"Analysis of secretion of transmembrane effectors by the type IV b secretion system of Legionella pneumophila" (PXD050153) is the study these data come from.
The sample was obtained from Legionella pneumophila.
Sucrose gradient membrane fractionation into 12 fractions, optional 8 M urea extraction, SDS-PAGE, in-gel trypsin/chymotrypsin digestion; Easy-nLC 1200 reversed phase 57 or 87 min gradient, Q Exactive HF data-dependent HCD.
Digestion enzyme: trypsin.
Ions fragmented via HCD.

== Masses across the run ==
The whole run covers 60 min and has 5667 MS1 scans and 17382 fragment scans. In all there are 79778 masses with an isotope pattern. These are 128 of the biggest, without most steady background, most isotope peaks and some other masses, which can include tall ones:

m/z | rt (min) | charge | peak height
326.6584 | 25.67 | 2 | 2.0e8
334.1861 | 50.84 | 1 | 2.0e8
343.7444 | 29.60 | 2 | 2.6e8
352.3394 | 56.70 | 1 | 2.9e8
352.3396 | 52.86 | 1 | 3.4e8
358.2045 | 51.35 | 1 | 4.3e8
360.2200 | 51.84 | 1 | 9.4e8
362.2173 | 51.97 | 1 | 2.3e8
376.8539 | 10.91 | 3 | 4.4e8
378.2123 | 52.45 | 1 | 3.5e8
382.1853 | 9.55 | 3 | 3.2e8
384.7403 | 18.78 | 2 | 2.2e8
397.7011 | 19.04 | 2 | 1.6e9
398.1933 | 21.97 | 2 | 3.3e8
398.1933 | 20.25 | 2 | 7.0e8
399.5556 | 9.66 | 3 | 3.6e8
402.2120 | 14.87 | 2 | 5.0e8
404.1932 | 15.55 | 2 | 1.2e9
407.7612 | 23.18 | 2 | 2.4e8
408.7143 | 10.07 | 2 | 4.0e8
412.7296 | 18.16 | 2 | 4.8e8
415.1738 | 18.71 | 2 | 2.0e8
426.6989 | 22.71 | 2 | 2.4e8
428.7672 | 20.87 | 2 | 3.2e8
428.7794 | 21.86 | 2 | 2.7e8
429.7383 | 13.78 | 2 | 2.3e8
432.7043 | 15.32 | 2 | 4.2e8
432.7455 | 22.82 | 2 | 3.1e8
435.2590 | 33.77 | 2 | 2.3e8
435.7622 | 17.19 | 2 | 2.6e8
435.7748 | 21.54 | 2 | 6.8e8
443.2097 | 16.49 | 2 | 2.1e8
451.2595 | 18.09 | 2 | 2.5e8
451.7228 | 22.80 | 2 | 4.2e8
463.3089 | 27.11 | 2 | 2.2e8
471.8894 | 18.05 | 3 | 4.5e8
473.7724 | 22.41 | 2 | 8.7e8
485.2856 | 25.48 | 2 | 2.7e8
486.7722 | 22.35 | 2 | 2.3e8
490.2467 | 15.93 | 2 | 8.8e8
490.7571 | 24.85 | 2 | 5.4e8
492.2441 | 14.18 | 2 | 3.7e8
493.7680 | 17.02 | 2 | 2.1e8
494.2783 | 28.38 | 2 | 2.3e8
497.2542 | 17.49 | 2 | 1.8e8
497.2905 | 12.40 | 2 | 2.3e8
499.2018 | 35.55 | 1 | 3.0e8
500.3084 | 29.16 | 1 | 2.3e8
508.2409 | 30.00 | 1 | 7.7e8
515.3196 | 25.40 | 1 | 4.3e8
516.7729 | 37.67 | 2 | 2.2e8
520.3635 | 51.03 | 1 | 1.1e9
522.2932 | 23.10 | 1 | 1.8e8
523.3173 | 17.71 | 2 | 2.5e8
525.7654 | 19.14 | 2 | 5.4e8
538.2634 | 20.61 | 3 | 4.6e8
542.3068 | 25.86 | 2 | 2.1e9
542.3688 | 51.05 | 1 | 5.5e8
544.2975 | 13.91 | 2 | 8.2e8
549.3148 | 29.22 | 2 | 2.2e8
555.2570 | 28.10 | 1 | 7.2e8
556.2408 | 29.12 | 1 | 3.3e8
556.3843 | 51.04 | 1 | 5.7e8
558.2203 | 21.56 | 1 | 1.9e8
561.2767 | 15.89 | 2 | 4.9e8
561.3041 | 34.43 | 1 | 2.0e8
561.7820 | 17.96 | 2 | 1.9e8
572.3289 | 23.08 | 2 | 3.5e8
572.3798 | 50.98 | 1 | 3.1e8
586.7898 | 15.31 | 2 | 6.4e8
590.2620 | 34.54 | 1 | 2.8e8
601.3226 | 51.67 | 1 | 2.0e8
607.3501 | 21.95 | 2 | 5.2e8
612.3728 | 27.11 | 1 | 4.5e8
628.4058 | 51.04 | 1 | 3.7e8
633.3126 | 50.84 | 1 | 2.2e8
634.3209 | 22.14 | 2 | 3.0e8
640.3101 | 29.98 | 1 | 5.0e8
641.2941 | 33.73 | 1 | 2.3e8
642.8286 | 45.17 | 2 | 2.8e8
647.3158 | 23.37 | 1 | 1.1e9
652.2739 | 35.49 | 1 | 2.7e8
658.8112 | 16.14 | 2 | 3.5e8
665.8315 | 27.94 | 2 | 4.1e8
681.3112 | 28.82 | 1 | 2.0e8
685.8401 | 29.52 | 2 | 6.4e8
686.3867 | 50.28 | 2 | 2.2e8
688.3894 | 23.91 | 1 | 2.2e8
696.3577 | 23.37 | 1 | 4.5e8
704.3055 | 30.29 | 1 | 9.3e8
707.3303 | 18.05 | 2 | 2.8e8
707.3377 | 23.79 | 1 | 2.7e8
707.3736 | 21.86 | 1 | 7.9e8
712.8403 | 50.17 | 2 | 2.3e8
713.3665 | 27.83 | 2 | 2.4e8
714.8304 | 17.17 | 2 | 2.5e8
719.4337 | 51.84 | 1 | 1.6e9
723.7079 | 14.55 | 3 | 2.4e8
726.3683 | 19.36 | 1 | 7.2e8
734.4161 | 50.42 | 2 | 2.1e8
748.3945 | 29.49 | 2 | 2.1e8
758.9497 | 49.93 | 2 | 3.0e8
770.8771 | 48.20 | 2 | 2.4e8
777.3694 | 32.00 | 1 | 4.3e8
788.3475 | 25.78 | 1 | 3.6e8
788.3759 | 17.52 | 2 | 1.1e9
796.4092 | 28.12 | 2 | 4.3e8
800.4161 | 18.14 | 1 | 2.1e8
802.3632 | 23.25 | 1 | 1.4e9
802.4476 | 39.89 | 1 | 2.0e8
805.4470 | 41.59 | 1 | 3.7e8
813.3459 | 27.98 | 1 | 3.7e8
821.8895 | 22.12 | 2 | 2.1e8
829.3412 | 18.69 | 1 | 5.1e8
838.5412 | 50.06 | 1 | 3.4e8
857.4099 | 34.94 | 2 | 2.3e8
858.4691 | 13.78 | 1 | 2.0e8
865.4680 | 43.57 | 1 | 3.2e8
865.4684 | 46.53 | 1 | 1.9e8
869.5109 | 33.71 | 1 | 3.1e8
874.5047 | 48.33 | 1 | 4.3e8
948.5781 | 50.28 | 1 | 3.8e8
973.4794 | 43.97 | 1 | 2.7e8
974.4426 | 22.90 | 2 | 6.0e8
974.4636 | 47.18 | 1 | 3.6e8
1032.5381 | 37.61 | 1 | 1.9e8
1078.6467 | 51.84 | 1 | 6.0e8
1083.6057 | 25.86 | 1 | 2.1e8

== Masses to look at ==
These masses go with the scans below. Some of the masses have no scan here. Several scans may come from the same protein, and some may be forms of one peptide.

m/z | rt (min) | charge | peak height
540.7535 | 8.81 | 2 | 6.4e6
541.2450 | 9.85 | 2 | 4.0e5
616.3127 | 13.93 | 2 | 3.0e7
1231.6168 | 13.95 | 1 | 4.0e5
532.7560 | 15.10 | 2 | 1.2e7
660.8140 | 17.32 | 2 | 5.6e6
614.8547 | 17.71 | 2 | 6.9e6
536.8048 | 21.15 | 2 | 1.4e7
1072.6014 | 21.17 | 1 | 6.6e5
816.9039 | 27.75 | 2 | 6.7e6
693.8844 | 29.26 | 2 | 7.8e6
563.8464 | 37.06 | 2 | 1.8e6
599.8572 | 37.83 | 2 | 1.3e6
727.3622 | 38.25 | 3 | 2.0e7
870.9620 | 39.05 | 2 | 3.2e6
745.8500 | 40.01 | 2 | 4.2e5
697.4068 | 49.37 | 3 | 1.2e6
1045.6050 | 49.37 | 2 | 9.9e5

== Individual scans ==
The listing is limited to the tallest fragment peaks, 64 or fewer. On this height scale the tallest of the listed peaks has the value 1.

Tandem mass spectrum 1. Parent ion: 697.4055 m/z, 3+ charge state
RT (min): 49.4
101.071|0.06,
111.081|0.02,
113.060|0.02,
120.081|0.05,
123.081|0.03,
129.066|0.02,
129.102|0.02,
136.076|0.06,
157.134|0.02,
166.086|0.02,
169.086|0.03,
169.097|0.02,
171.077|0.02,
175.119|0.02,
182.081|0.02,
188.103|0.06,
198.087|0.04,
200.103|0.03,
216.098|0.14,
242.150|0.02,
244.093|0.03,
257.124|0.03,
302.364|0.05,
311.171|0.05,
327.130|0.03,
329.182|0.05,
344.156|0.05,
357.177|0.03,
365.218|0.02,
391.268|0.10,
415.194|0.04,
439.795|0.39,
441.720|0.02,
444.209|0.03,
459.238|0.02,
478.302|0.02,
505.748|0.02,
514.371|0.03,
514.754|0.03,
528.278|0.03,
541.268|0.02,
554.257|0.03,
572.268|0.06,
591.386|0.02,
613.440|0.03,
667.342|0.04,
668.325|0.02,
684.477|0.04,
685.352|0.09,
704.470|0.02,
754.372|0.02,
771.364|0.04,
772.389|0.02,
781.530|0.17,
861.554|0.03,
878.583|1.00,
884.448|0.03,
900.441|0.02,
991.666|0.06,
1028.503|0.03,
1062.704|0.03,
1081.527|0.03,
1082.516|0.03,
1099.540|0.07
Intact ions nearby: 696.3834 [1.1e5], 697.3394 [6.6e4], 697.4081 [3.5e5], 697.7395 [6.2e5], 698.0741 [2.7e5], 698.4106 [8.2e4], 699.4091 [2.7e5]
Ion assignments: 878.58: y8, 439.80: y8++, 781.53: y7, 216.10: b2, 391.27: y7++, 685.35: b6, 1099.54: b10, 572.27: b5, 991.67: y9, 101.07: Imm-Q, 188.10: a2, 329.18: b3, 344.16: int(SQQ), 311.17: b3-H2O, 415.19: int(SQQA), 684.48: y6, 667.34: b6-H2O, 198.09: b2-H2O, 514.37: y4, 1028.50: b9, 1082.52: b10-NH3, 861.55: y8-NH3, 257.12: int(QQ), 1062.70: y10, 357.18: int(IDQ), 244.09: int(DQ), 444.21: b4, 554.26: b5-H2O, 1081.53: b10-H2O, 613.44: y5, 200.10: int(QA), 754.37: b7-H2O, 900.44: b8, 175.12: y1, 365.22: int(PPAV), 591.39: int(PPAVIL), 169.10: int(PA), 772.39: b7, 242.15: int(QI), 668.33: b6-NH3, 478.30: int(PPAVI)
Rank 1: NTIDQISQQAIPPAVILLR
Match confidence: 99%

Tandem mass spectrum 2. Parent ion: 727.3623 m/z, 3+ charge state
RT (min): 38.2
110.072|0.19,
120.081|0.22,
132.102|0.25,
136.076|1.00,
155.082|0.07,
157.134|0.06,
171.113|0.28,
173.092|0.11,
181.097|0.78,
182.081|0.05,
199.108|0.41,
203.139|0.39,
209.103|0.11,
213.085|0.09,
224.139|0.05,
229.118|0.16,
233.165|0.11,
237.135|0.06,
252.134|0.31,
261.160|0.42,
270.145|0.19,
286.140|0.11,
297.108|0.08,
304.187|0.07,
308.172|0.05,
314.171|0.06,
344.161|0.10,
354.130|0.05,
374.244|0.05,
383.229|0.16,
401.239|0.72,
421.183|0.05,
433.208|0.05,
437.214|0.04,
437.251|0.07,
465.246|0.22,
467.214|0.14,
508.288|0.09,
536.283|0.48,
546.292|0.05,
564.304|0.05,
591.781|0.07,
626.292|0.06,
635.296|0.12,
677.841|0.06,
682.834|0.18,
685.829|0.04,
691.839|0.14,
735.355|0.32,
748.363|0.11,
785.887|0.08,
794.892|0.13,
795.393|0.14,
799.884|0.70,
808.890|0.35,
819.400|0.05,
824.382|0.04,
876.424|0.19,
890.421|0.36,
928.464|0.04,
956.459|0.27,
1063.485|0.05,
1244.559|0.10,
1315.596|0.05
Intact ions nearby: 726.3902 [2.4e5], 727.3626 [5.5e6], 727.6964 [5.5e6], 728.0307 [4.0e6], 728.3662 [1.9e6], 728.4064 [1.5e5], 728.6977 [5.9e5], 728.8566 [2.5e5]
Ion assignments: -
Rank 1: not identified

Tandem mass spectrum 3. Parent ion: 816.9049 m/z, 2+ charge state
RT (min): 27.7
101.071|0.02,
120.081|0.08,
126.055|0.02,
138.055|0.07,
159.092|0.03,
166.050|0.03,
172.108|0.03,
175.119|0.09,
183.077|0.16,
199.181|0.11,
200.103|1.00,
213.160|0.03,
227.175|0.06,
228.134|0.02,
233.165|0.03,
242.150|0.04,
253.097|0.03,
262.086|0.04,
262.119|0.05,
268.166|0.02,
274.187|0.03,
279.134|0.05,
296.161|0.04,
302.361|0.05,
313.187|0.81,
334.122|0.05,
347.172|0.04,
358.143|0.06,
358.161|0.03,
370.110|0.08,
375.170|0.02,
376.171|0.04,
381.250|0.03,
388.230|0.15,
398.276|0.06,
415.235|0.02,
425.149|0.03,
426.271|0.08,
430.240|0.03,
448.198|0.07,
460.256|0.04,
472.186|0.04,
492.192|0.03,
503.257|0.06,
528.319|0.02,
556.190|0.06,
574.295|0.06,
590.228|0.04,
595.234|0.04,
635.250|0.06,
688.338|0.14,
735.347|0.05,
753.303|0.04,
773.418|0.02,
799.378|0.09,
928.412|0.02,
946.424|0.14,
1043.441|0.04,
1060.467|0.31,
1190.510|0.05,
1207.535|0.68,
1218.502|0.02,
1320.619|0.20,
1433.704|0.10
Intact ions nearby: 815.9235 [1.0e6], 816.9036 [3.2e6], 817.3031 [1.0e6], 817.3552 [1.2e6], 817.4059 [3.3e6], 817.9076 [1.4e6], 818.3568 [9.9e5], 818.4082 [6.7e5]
Ion assignments: 200.10: b2, 313.19: b3, 1207.54: y10, 1060.47: y9, 1320.62: y11, 183.08: b2-NH3, 388.23: y3, 688.34: y6, 946.42: y8, 199.18: int(LI-CO), 1433.70: y12, 175.12: y1, 120.08: Imm-F, 426.27: b4, 503.26: y4, 574.30: y5, 398.28: a4, 227.18: int(LI), 262.12: int(FN), 1190.51: y10-NH3, 1043.44: y9-NH3, 296.16: b3-NH3, 242.15: int(QL), 274.19: y2, 172.11: a2, 928.41: y8-H2O, 101.07: Imm-Q
Rank 1: AQLIFNEENADNVR
Match confidence: 99%

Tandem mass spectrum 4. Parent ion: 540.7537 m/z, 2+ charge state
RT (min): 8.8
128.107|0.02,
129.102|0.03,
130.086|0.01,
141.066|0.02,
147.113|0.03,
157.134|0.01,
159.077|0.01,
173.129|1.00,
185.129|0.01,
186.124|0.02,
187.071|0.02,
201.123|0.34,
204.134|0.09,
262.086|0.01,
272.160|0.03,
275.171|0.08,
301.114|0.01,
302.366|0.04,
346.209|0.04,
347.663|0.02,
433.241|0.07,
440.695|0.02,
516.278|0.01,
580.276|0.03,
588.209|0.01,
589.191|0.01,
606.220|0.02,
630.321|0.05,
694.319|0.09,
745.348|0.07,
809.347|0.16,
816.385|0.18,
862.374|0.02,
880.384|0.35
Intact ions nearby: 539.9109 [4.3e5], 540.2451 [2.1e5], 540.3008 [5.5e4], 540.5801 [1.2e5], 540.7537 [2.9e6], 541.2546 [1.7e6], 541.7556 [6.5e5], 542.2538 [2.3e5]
Ion assignments: 173.13: a2, 880.38: y9, 201.12: b2, 816.39: y9-CH4SO, 809.35: y8, 694.32: y7, 204.13: y2, 275.17: y3, 745.35: y8-CH4SO, 433.24: y5, 630.32: y7-CH4SO, 346.21: y4, 580.28: y6, 129.10: y1-H2O, 272.16: b3, 147.11: y1, 187.07: int(AD), 440.70: y9++, 186.12: y2-H2O, 141.07: int(SA-H2O), 347.66: y7++, 862.37: y9-H2O, 516.28: y6-CH4SO, 157.13: int(LA-CO), 159.08: int(SA), 185.13: int(LA), 301.11: int(ADN), 130.09: y1-NH3, 262.09: int(NM[+15.9949])
Rank 1: SLADNM[+15.9949]SAAGK
Match confidence: 99%

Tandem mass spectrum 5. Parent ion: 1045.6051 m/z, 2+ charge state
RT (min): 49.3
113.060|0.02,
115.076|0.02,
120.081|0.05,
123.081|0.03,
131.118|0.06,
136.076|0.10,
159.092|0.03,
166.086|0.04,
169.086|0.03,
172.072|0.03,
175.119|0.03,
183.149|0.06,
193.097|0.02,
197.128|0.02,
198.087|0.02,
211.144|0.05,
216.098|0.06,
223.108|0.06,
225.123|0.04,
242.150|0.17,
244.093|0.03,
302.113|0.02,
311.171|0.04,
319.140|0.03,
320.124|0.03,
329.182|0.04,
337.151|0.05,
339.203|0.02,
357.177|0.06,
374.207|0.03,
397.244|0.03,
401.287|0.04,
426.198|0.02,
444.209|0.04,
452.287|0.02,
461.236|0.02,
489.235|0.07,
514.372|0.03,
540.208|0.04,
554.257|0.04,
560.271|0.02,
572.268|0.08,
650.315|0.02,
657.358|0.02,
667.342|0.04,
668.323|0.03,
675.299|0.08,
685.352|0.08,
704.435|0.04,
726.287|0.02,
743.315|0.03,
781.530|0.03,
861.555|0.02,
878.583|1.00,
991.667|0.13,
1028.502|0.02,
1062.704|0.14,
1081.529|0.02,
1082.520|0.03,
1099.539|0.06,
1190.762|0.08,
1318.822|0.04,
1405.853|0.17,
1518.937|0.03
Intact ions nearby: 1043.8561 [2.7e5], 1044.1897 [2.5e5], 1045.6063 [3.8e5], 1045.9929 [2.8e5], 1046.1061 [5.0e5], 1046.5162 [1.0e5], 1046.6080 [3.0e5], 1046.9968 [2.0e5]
Same neutral mass as scan 1, at another charge and at about the same time. Shared peaks include that scan's b9, b10, y1, y4, y7, y8, y9 and y10.
Ion assignments: 878.58: y8, 1405.85: y13, 242.15: int(QI), 1062.70: y10, 991.67: y9, 1190.76: y11, 685.35: b6, 572.27: b5, 183.15: int(IP-CO), 216.10: b2, 1099.54: b10, 357.18: int(IDQ), 211.14: int(IP), 554.26: b5-H2O, 667.34: b6-H2O, 311.17: b3-H2O, 1318.82: y12, 329.18: b3, 444.21: b4, 401.29: y3, 668.32: b6-NH3, 175.12: y1, 244.09: int(DQ), 514.37: y4, 1082.52: b10-NH3, 781.53: y7, 1518.94: y14, 861.56: y8-NH3, 657.36: a6, 1081.53: b10-H2O, 426.20: b4-H2O, 1028.50: b9, 198.09: b2-H2O
Rank 1: NTIDQISQQAIPPAVILLR
Match confidence: 99%

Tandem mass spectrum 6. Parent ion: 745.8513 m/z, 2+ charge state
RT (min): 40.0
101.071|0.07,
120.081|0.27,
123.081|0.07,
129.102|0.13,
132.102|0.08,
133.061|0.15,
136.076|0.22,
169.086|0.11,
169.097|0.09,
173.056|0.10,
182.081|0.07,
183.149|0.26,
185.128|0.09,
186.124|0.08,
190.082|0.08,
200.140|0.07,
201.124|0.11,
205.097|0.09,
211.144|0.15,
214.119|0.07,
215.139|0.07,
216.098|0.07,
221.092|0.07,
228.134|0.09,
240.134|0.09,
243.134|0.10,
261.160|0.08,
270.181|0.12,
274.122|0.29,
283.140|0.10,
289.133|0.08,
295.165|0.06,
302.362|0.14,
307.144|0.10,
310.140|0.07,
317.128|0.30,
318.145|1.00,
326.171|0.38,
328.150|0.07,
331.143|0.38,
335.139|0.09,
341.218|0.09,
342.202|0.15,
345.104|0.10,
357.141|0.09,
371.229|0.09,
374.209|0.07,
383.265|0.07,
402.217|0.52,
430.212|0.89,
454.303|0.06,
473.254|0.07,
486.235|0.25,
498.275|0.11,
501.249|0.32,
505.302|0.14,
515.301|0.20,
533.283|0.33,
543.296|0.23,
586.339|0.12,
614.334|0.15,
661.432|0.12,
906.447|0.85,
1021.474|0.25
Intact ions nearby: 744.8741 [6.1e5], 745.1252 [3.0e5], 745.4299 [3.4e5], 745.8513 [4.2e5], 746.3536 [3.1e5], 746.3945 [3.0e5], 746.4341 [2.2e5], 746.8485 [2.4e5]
Ion assignments: -
Rank 1: no confident match

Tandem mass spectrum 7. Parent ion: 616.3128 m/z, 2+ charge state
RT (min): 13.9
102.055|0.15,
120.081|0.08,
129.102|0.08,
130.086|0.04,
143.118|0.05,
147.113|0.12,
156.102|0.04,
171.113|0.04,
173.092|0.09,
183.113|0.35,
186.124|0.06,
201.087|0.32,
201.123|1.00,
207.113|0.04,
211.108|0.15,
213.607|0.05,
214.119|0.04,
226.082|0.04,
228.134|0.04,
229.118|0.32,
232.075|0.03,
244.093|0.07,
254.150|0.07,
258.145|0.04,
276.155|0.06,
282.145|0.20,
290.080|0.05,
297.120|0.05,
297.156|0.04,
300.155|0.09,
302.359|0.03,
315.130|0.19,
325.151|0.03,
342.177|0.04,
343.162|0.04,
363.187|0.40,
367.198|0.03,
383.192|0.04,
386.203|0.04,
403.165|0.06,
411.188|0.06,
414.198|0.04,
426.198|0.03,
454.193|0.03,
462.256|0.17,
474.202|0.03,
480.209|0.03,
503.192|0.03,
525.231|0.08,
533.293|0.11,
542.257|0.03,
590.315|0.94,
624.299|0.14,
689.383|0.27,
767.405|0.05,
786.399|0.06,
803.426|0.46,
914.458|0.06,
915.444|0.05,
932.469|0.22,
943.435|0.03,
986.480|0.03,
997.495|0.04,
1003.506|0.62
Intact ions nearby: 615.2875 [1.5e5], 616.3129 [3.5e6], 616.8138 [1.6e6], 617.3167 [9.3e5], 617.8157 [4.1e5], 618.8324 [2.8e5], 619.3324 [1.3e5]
Ion assignments: 201.12: a2, 590.32: y6, 1003.51: y10, 803.43: y8, 363.19: y3, 201.09: int(AE), 229.12: b2, 689.38: y7, 932.47: y9, 282.15: b3-H2O, 315.13: int(AEN), 462.26: y4, 102.06: a1, 211.11: b2-H2O, 624.30: b6-H2O, 147.11: y1, 533.29: y5, 173.09: int(AE-CO), 300.16: b3, 525.23: b5-H2O, 129.10: y1-H2O, 244.09: int(EN), 786.40: y8-NH3, 276.16: y2, 914.46: y9-H2O, 411.19: b4-H2O, 186.12: int(NV-CO), 915.44: y9-NH3, 297.12: int(AEN-H2O), 143.12: int(VA-CO), 258.15: y2-H2O, 226.08: int(EN-H2O), 171.11: int(VA), 414.20: int(VAEN), 130.09: y1-NH3, 228.13: int(VGA), 214.12: int(NV), 343.16: int(ENV), 342.18: int(NVGA), 325.15: int(ENV-H2O), 986.48: y10-NH3
Rank 1: EVAENVGAVSEK
Match confidence: 99%

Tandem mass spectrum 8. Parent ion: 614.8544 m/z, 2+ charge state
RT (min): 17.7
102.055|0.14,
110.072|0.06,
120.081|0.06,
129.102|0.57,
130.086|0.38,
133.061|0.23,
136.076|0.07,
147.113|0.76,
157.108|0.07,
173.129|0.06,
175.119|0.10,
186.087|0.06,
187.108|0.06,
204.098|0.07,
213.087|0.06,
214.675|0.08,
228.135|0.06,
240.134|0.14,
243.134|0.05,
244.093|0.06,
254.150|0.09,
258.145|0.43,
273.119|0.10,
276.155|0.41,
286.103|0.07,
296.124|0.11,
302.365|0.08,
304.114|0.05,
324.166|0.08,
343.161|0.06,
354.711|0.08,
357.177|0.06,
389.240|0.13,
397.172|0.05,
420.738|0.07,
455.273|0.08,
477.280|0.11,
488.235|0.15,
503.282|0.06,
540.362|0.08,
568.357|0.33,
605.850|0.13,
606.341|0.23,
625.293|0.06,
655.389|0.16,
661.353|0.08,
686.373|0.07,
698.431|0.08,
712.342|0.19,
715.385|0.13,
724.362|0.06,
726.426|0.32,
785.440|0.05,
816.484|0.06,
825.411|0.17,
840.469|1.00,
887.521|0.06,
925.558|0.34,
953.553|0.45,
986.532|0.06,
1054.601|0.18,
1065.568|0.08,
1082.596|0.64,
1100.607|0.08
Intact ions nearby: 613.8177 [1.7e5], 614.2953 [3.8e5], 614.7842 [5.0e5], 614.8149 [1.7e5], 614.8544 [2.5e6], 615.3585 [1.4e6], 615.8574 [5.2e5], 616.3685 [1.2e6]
Ion assignments: 840.47: b8, 147.11: y1, 1082.60: b10, 129.10: y1-H2O, 953.55: b9, 258.15: y2-H2O, 276.16: y2, 130.09: y1-NH3, 925.56: a9, 568.36: b5, 726.43: b7, 606.34: precursor-NH3++, 1054.60: a10, 655.39: b6, 102.06: Imm-E, 389.24: y3, 605.85: precursor-H2O++, 477.28: b9++, 273.12: int(SAN), 455.27: b4, 540.36: a5, 354.71: b7-H2O++, 661.35: y6, 698.43: a7, 1065.57: b10-NH3, 420.74: b8++, 357.18: int(NLE), 186.09: int(NA), 503.28: y4, 228.14: int(LN), 243.13: int(LE)
Rank 1: RLNAISANLEK
Match confidence: 99%
Another precursor seems to contribute: SDTVTVEYTGR, 2+, precursor 614.30. Ions: 175.12: y1, 304.11: b3, 625.29: y5, 724.36: y6, 825.41: y7

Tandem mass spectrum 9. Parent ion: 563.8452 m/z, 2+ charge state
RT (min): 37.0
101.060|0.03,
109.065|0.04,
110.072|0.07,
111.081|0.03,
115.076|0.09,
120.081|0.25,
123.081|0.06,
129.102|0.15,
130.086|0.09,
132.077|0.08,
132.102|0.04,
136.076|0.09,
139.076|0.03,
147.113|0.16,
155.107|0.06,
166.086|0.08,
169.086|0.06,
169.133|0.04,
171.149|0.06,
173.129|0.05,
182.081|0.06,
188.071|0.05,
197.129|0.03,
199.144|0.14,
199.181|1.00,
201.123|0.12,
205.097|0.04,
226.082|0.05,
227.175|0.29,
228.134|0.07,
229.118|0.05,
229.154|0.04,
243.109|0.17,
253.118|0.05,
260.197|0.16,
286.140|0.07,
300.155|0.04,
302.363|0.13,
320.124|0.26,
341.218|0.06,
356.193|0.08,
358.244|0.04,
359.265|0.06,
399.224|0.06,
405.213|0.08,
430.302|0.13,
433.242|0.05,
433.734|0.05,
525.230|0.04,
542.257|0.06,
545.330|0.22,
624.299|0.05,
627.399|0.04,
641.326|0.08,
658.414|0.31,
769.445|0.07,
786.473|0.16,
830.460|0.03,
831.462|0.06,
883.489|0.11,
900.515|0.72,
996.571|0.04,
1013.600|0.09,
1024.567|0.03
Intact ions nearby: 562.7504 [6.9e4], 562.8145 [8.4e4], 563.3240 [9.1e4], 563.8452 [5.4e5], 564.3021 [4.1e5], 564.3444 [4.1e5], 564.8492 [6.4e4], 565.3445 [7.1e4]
Ion assignments: 199.18: a2, 900.52: y8, 658.41: y6, 227.18: b2, 545.33: y5, 243.11: int(NQ), 260.20: y2, 147.11: y1, 786.47: y7, 129.10: y1-H2O, 430.30: y4, 201.12: int(LD-CO), 883.49: y8-NH3, 1013.60: y9, 130.09: y1-NH3, 356.19: int(LNQ), 286.14: int(DAV), 769.45: y7-NH3, 228.13: int(LN), 341.22: b3, 359.27: y3, 399.22: int(LDAV), 229.12: int(LD), 996.57: y9-NH3, 300.16: int(LDA)
Rank 1: LLNQLDAVLK
Match confidence: 99%

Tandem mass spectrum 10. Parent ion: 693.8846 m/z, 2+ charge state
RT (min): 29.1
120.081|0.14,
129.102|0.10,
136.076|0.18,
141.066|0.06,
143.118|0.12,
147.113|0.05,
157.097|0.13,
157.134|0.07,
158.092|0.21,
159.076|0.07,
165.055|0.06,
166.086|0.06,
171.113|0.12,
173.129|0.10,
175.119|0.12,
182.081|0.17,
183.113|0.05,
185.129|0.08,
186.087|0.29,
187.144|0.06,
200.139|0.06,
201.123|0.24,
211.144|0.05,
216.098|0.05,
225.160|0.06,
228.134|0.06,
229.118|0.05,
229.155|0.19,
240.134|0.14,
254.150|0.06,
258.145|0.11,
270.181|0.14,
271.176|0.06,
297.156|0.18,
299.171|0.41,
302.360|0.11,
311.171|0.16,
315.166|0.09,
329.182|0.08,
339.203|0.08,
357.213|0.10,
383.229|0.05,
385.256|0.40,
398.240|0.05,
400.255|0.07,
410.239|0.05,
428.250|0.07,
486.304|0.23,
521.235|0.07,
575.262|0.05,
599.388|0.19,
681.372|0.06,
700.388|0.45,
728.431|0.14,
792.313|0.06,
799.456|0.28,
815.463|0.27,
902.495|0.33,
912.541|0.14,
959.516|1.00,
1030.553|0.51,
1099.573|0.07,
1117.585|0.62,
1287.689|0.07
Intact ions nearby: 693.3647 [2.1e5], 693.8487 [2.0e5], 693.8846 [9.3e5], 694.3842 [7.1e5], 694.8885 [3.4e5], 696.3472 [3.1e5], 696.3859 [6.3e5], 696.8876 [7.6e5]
Ion assignments: 959.52: y9, 1117.59: y11, 1030.55: y10, 385.26: y3, 902.50: y8, 815.46: y7, 201.12: int(LS), 486.30: y4, 158.09: y1-NH3, 599.39: y5, 270.18: b3, 728.43: y6, 240.13: int(GLS-H2O), 157.10: b2, 171.11: int(GL), 143.12: int(GL-CO), 175.12: y1, 258.15: int(GLS), 129.10: a2, 173.13: int(LS-CO), 357.21: b4, 329.18: int(GLSA), 339.20: b4-H2O, 1287.69: y13, 428.25: b5, 159.08: int(SA), 400.26: a5, 1099.57: b12, 141.07: int(SA-H2O), 271.18: y2-NH3, 183.11: int(LS-H2O), 211.14: int(PL), 410.24: b5-H2O, 216.10: int(SAG)
Rank 1: VGLSAGSSELTPLR
Match confidence: 99%

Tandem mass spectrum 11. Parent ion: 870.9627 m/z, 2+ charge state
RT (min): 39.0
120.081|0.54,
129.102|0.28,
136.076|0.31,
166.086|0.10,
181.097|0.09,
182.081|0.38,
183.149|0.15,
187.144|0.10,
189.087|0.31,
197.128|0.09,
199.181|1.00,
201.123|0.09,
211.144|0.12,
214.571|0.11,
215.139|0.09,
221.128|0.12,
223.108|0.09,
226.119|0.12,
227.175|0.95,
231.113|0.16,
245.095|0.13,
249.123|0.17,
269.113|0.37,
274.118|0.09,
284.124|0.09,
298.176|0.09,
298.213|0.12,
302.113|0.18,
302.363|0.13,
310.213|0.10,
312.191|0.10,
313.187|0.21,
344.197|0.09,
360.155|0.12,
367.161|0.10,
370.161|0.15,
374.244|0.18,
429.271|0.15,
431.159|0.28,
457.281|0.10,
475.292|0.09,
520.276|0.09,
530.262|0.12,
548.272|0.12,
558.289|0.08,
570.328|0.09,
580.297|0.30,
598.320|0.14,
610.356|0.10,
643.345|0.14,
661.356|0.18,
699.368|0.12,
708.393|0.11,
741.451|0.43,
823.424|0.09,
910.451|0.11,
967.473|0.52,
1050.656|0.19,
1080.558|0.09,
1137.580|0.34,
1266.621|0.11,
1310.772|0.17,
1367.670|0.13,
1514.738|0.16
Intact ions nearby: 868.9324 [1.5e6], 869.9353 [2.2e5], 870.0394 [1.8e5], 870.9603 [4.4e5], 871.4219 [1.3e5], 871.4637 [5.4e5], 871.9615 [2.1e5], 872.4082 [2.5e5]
Ion assignments: 227.18: y2-H2O, 741.45: y7, 136.08: Imm-Y, 431.16: b4, 1050.66: y10, 302.11: b3, 1310.77: y12, 429.27: y4, 245.10: b2, 367.16: b4-CH4SO, 274.12: a3, 181.10: b2-CH4SO
Rank 1: M[+15.9949]PGEPYPVIPSKPSLL
Match confidence: 65%

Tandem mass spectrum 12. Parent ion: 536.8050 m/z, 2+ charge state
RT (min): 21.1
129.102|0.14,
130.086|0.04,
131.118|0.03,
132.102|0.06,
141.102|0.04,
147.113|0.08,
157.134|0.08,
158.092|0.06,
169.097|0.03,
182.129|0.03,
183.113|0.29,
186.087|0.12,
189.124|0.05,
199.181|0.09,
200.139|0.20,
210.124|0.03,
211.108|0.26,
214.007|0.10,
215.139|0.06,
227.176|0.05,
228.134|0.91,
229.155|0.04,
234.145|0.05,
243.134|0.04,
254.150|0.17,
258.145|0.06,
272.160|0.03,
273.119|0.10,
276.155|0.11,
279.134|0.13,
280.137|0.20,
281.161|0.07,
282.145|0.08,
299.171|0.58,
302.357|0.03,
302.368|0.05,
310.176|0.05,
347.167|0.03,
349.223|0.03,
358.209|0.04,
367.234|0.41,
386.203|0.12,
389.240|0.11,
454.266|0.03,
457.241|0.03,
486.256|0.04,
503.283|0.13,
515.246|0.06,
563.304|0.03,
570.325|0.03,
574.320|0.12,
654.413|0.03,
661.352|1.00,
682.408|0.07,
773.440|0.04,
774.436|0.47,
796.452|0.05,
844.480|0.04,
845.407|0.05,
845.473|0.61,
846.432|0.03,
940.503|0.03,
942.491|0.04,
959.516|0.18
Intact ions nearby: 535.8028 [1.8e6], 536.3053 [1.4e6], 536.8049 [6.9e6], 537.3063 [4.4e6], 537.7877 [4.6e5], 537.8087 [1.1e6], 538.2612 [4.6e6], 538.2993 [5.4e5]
Against scan 8, this peptide measures about 156.10 Da lighter. Recurring here: that scan's y1, y2, y3, y4 and y6. Shifted by that mass: that scan's b4 to 299.17 (b3 here), b7 to 570.33 (b6 here).
Ion assignments: 661.35: y6, 228.13: b2, 845.47: y8, 299.17: b3, 774.44: y7, 211.11: b2-NH3, 200.14: a2, 959.52: y9, 254.15: int(AIS-H2O), 129.10: y1-H2O, 503.28: y4, 574.32: y5, 386.20: int(NAIS), 186.09: int(NA), 389.24: y3, 276.16: y2, 273.12: int(SAN), 282.15: b3-NH3, 147.11: y1, 281.16: b3-H2O, 215.14: int(LE-CO), 258.15: y2-H2O, 158.09: int(NA-CO), 486.26: y4-NH3, 243.13: int(LE), 942.49: y9-NH3, 130.09: y1-NH3, 272.16: int(AIS), 210.12: b2-H2O, 570.33: b6
Rank 1: LNAISANLEK
Match confidence: 99%

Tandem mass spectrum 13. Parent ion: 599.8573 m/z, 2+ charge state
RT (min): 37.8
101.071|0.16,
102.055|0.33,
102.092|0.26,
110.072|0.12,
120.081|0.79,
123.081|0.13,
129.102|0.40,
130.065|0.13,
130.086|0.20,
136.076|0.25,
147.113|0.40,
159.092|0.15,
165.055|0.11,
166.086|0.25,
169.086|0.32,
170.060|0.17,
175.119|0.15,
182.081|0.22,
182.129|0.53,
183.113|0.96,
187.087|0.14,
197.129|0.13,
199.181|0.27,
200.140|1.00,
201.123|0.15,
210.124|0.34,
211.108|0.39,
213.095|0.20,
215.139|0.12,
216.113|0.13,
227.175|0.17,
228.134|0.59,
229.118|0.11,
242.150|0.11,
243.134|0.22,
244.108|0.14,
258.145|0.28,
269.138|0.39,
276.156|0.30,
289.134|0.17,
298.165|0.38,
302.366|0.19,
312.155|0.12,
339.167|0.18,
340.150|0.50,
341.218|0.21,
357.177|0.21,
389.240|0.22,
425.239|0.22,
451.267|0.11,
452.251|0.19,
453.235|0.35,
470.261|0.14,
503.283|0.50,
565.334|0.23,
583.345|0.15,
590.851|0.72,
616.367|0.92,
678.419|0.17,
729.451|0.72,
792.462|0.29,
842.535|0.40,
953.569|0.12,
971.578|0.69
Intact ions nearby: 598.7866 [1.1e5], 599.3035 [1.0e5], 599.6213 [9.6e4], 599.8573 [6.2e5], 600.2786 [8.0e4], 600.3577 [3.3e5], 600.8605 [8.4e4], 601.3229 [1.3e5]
Ion assignments: 200.14: a2, 616.37: y5, 590.85: precursor-H2O++, 729.45: y6, 971.58: y8, 228.13: b2, 340.15: b3-NH3, 503.28: y4, 842.54: y7, 147.11: y1, 129.10: y1-H2O, 211.11: b2-NH3, 453.24: b4-NH3, 210.12: b2-H2O, 102.06: Imm-E, 276.16: y2, 792.46: b7-H2O, 258.15: y2-H2O, 199.18: int(LL-CO), 565.33: b5-H2O, 389.24: y3, 243.13: int(EL), 357.18: b3, 341.22: int(LLN), 130.09: y1-NH3, 452.25: b4-H2O, 339.17: b3-H2O, 678.42: b6-H2O, 227.18: int(LL), 101.07: a1, 201.12: int(VE-CO), 583.35: b5, 470.26: b4, 215.14: int(EL-CO), 953.57: y8-H2O, 229.12: int(VE)
Rank 1: QVELLLNIEK
Match confidence: 99%

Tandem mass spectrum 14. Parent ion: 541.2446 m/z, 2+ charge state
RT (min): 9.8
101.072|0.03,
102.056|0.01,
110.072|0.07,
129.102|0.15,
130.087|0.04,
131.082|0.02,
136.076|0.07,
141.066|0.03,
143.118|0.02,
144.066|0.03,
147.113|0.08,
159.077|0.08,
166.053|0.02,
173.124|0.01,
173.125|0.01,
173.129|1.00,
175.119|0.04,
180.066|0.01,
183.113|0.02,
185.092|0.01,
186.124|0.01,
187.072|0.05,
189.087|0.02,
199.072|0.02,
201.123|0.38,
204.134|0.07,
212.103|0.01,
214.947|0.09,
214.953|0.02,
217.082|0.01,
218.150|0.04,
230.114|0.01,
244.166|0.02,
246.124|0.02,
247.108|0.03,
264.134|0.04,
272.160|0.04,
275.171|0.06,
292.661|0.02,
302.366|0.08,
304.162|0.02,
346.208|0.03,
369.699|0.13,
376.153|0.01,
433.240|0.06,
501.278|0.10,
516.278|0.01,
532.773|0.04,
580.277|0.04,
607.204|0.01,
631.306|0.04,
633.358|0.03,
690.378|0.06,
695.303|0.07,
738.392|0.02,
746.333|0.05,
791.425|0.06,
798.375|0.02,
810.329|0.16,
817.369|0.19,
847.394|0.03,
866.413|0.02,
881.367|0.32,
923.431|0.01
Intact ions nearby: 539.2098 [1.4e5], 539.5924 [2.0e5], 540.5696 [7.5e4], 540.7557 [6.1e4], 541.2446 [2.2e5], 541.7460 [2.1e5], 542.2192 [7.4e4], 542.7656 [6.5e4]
Relative to scan 4, the neutral mass is about 0.98 Da heavier. The peaks in common include scan 4's b2, b3, y1, y2, y3, y4, y5 and y6. Moved by the same mass: that scan's y7 to 695.30, y8 to 810.33, y9 to 881.37.
Ion assignments: 173.13: a2, 201.12: b2, 881.37: y9, 817.37: y9-CH4SO, 810.33: y8, 129.10: y1-H2O, 147.11: y1, 159.08: int(SA), 204.13: y2, 695.30: y7, 275.17: y3, 433.24: y5, 187.07: int(AD), 746.33: y8-CH4SO, 580.28: y6, 631.31: y7-CH4SO, 272.16: b3, 130.09: y1-NH3, 346.21: y4, 141.07: int(SA-H2O), 183.11: b2-H2O, 131.08: int(SA-CO), 244.17: a3, 186.12: y2-H2O, 516.28: y6-CH4SO, 230.11: int(SAA), 212.10: int(SAA-H2O)
Rank 1: SLADN[+0.9840]M[+15.9949]SAAGK
Match confidence: 99%

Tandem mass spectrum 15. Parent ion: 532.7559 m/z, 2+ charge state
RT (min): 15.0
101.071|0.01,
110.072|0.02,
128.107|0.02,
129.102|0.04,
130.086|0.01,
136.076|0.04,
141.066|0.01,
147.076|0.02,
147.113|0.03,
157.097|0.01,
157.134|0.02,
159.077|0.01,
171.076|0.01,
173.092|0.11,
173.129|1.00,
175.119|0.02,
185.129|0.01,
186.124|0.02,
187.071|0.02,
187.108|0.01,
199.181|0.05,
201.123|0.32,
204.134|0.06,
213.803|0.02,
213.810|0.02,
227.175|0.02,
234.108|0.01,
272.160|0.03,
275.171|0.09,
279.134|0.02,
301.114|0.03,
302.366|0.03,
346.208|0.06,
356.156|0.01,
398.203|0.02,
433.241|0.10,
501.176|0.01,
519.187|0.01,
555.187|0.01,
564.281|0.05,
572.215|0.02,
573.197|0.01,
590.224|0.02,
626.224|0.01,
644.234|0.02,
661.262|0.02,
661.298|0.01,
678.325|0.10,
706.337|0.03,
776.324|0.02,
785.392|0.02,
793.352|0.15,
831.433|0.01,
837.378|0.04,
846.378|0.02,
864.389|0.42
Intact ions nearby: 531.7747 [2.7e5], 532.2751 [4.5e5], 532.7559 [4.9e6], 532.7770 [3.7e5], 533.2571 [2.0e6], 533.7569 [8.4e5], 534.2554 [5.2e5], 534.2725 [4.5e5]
Against scan 4, this peptide measures about 16.00 Da lighter. The peaks in common include scan 4's b2, b3, y1, y2, y3, y4 and y5. Moved by the same mass: scan 4's y6 to 564.28, y7 to 678.33, y8 to 793.35, y9 to 864.39.
Ion assignments: 173.13: a2, 864.39: y9, 201.12: b2, 793.35: y8, 433.24: y5, 678.33: y7, 275.17: y3, 204.13: y2, 346.21: y4, 564.28: y6, 129.10: y1-H2O, 301.11: int(ADN), 272.16: b3, 147.11: y1, 187.07: int(AD), 157.13: int(LA-CO), 846.38: y9-H2O, 186.12: y2-H2O, 776.32: y8-NH3, 159.08: int(SA), 130.09: y1-NH3, 141.07: int(SA-H2O), 185.13: int(LA), 661.30: y7-NH3, 187.11: y2-NH3
Rank 1: SLADNMSAAGK
Match confidence: 99%

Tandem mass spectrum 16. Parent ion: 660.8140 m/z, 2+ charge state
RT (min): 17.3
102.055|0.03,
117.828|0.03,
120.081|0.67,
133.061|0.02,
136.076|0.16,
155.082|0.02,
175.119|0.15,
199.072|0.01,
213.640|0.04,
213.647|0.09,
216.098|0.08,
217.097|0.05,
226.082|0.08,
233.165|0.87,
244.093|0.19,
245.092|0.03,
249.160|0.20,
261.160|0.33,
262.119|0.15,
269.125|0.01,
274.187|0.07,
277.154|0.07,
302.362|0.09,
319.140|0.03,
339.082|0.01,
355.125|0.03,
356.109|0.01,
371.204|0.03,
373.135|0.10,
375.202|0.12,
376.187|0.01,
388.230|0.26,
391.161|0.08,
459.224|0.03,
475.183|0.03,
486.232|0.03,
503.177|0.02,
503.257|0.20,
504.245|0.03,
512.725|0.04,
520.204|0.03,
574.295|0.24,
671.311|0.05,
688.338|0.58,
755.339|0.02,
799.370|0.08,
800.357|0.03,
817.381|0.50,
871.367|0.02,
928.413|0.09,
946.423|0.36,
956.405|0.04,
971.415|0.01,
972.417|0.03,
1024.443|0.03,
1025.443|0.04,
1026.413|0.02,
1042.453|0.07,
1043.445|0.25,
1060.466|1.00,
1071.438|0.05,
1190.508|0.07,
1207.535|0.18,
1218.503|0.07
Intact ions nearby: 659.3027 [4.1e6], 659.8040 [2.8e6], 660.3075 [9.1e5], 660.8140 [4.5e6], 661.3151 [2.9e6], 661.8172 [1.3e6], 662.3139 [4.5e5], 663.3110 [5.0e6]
Relative to scan 3, the neutral mass is about 312.18 Da lighter. Recurring here: that scan's y2, y3, y4, y5, y6, y8, y9 and y10.
Ion assignments: 1060.47: y9, 233.17: a2, 120.08: Imm-F, 688.34: y6, 817.38: y7, 946.42: y8, 261.16: b2, 388.23: y3, 1043.45: y9-NH3, 574.30: y5, 503.26: y4, 244.09: int(NE), 1207.54: y10, 175.12: y1, 262.12: int(FN), 375.20: b3, 373.14: int(NEE), 928.41: y8-H2O, 799.37: y7-H2O, 216.10: int(NE-CO), 391.16: int(FNE), 226.08: int(NE-H2O), 1042.45: y9-H2O, 1190.51: y10-NH3, 274.19: y2, 671.31: y6-NH3, 520.20: int(FNEE), 355.13: int(NEE-H2O), 504.25: b4, 102.06: Imm-E, 486.23: b4-H2O, 371.20: y3-NH3, 800.36: b7-H2O
Rank 1: IFNEENADNVR
Match confidence: 99%

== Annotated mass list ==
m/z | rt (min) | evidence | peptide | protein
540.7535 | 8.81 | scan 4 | SLADNM[+15.9949]SAAGK | MCE family protein (A0AAN5KQ56)
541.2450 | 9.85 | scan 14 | SLADN[+0.9840]M[+15.9949]SAAGK | MCE family protein (A0AAN5KQ56)
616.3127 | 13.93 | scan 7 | EVAENVGAVSEK | MCE family protein (A0AAN5KQ56)
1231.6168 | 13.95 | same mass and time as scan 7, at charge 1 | EVAENVGAVSEK | MCE family protein (A0AAN5KQ56)
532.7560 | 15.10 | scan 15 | SLADNMSAAGK | MCE family protein (A0AAN5KQ56)
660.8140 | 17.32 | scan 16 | IFNEENADNVR | MCE family protein (A0AAN5KQ56)
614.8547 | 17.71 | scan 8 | RLNAISANLEK | MCE family protein (A0AAN5KQ56)
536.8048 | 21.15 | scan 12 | LNAISANLEK | MCE family protein (A0AAN5KQ56)
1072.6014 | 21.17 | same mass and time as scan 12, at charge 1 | LNAISANLEK | MCE family protein (A0AAN5KQ56)
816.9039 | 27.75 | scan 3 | AQLIFNEENADNVR | MCE family protein (A0AAN5KQ56)
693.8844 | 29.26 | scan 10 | VGLSAGSSELTPLR | MCE family protein (A0AAN5KQ56)
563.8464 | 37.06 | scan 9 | LLNQLDAVLK | MCE family protein (A0AAN5KQ56)
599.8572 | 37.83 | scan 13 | QVELLLNIEK | MCE family protein (A0AAN5KQ56)
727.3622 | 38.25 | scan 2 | no label | -
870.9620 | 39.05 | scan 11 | M[+15.9949]PGEPYPVIPSKPSLL (uncertain) | MCE family protein (A0AAN5KQ56), if the peptide is right
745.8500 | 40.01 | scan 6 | no label | -
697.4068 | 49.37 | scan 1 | NTIDQISQQAIPPAVILLR | MCE family protein (A0AAN5KQ56)
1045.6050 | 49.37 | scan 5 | NTIDQISQQAIPPAVILLR | MCE family protein (A0AAN5KQ56)

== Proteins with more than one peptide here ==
- Scans 1, 3, 4, 5, 7, 8, 9, 10, 12, 13, 14, 15 and 16: 10 peptides of MCE family protein (I8Y58_001054, A0AAN5KQ56). These scans cover residues 79-88, 111-124, 140-175, 232-242 and 253-282 of its 307 residues. Scan 11 may belong here too.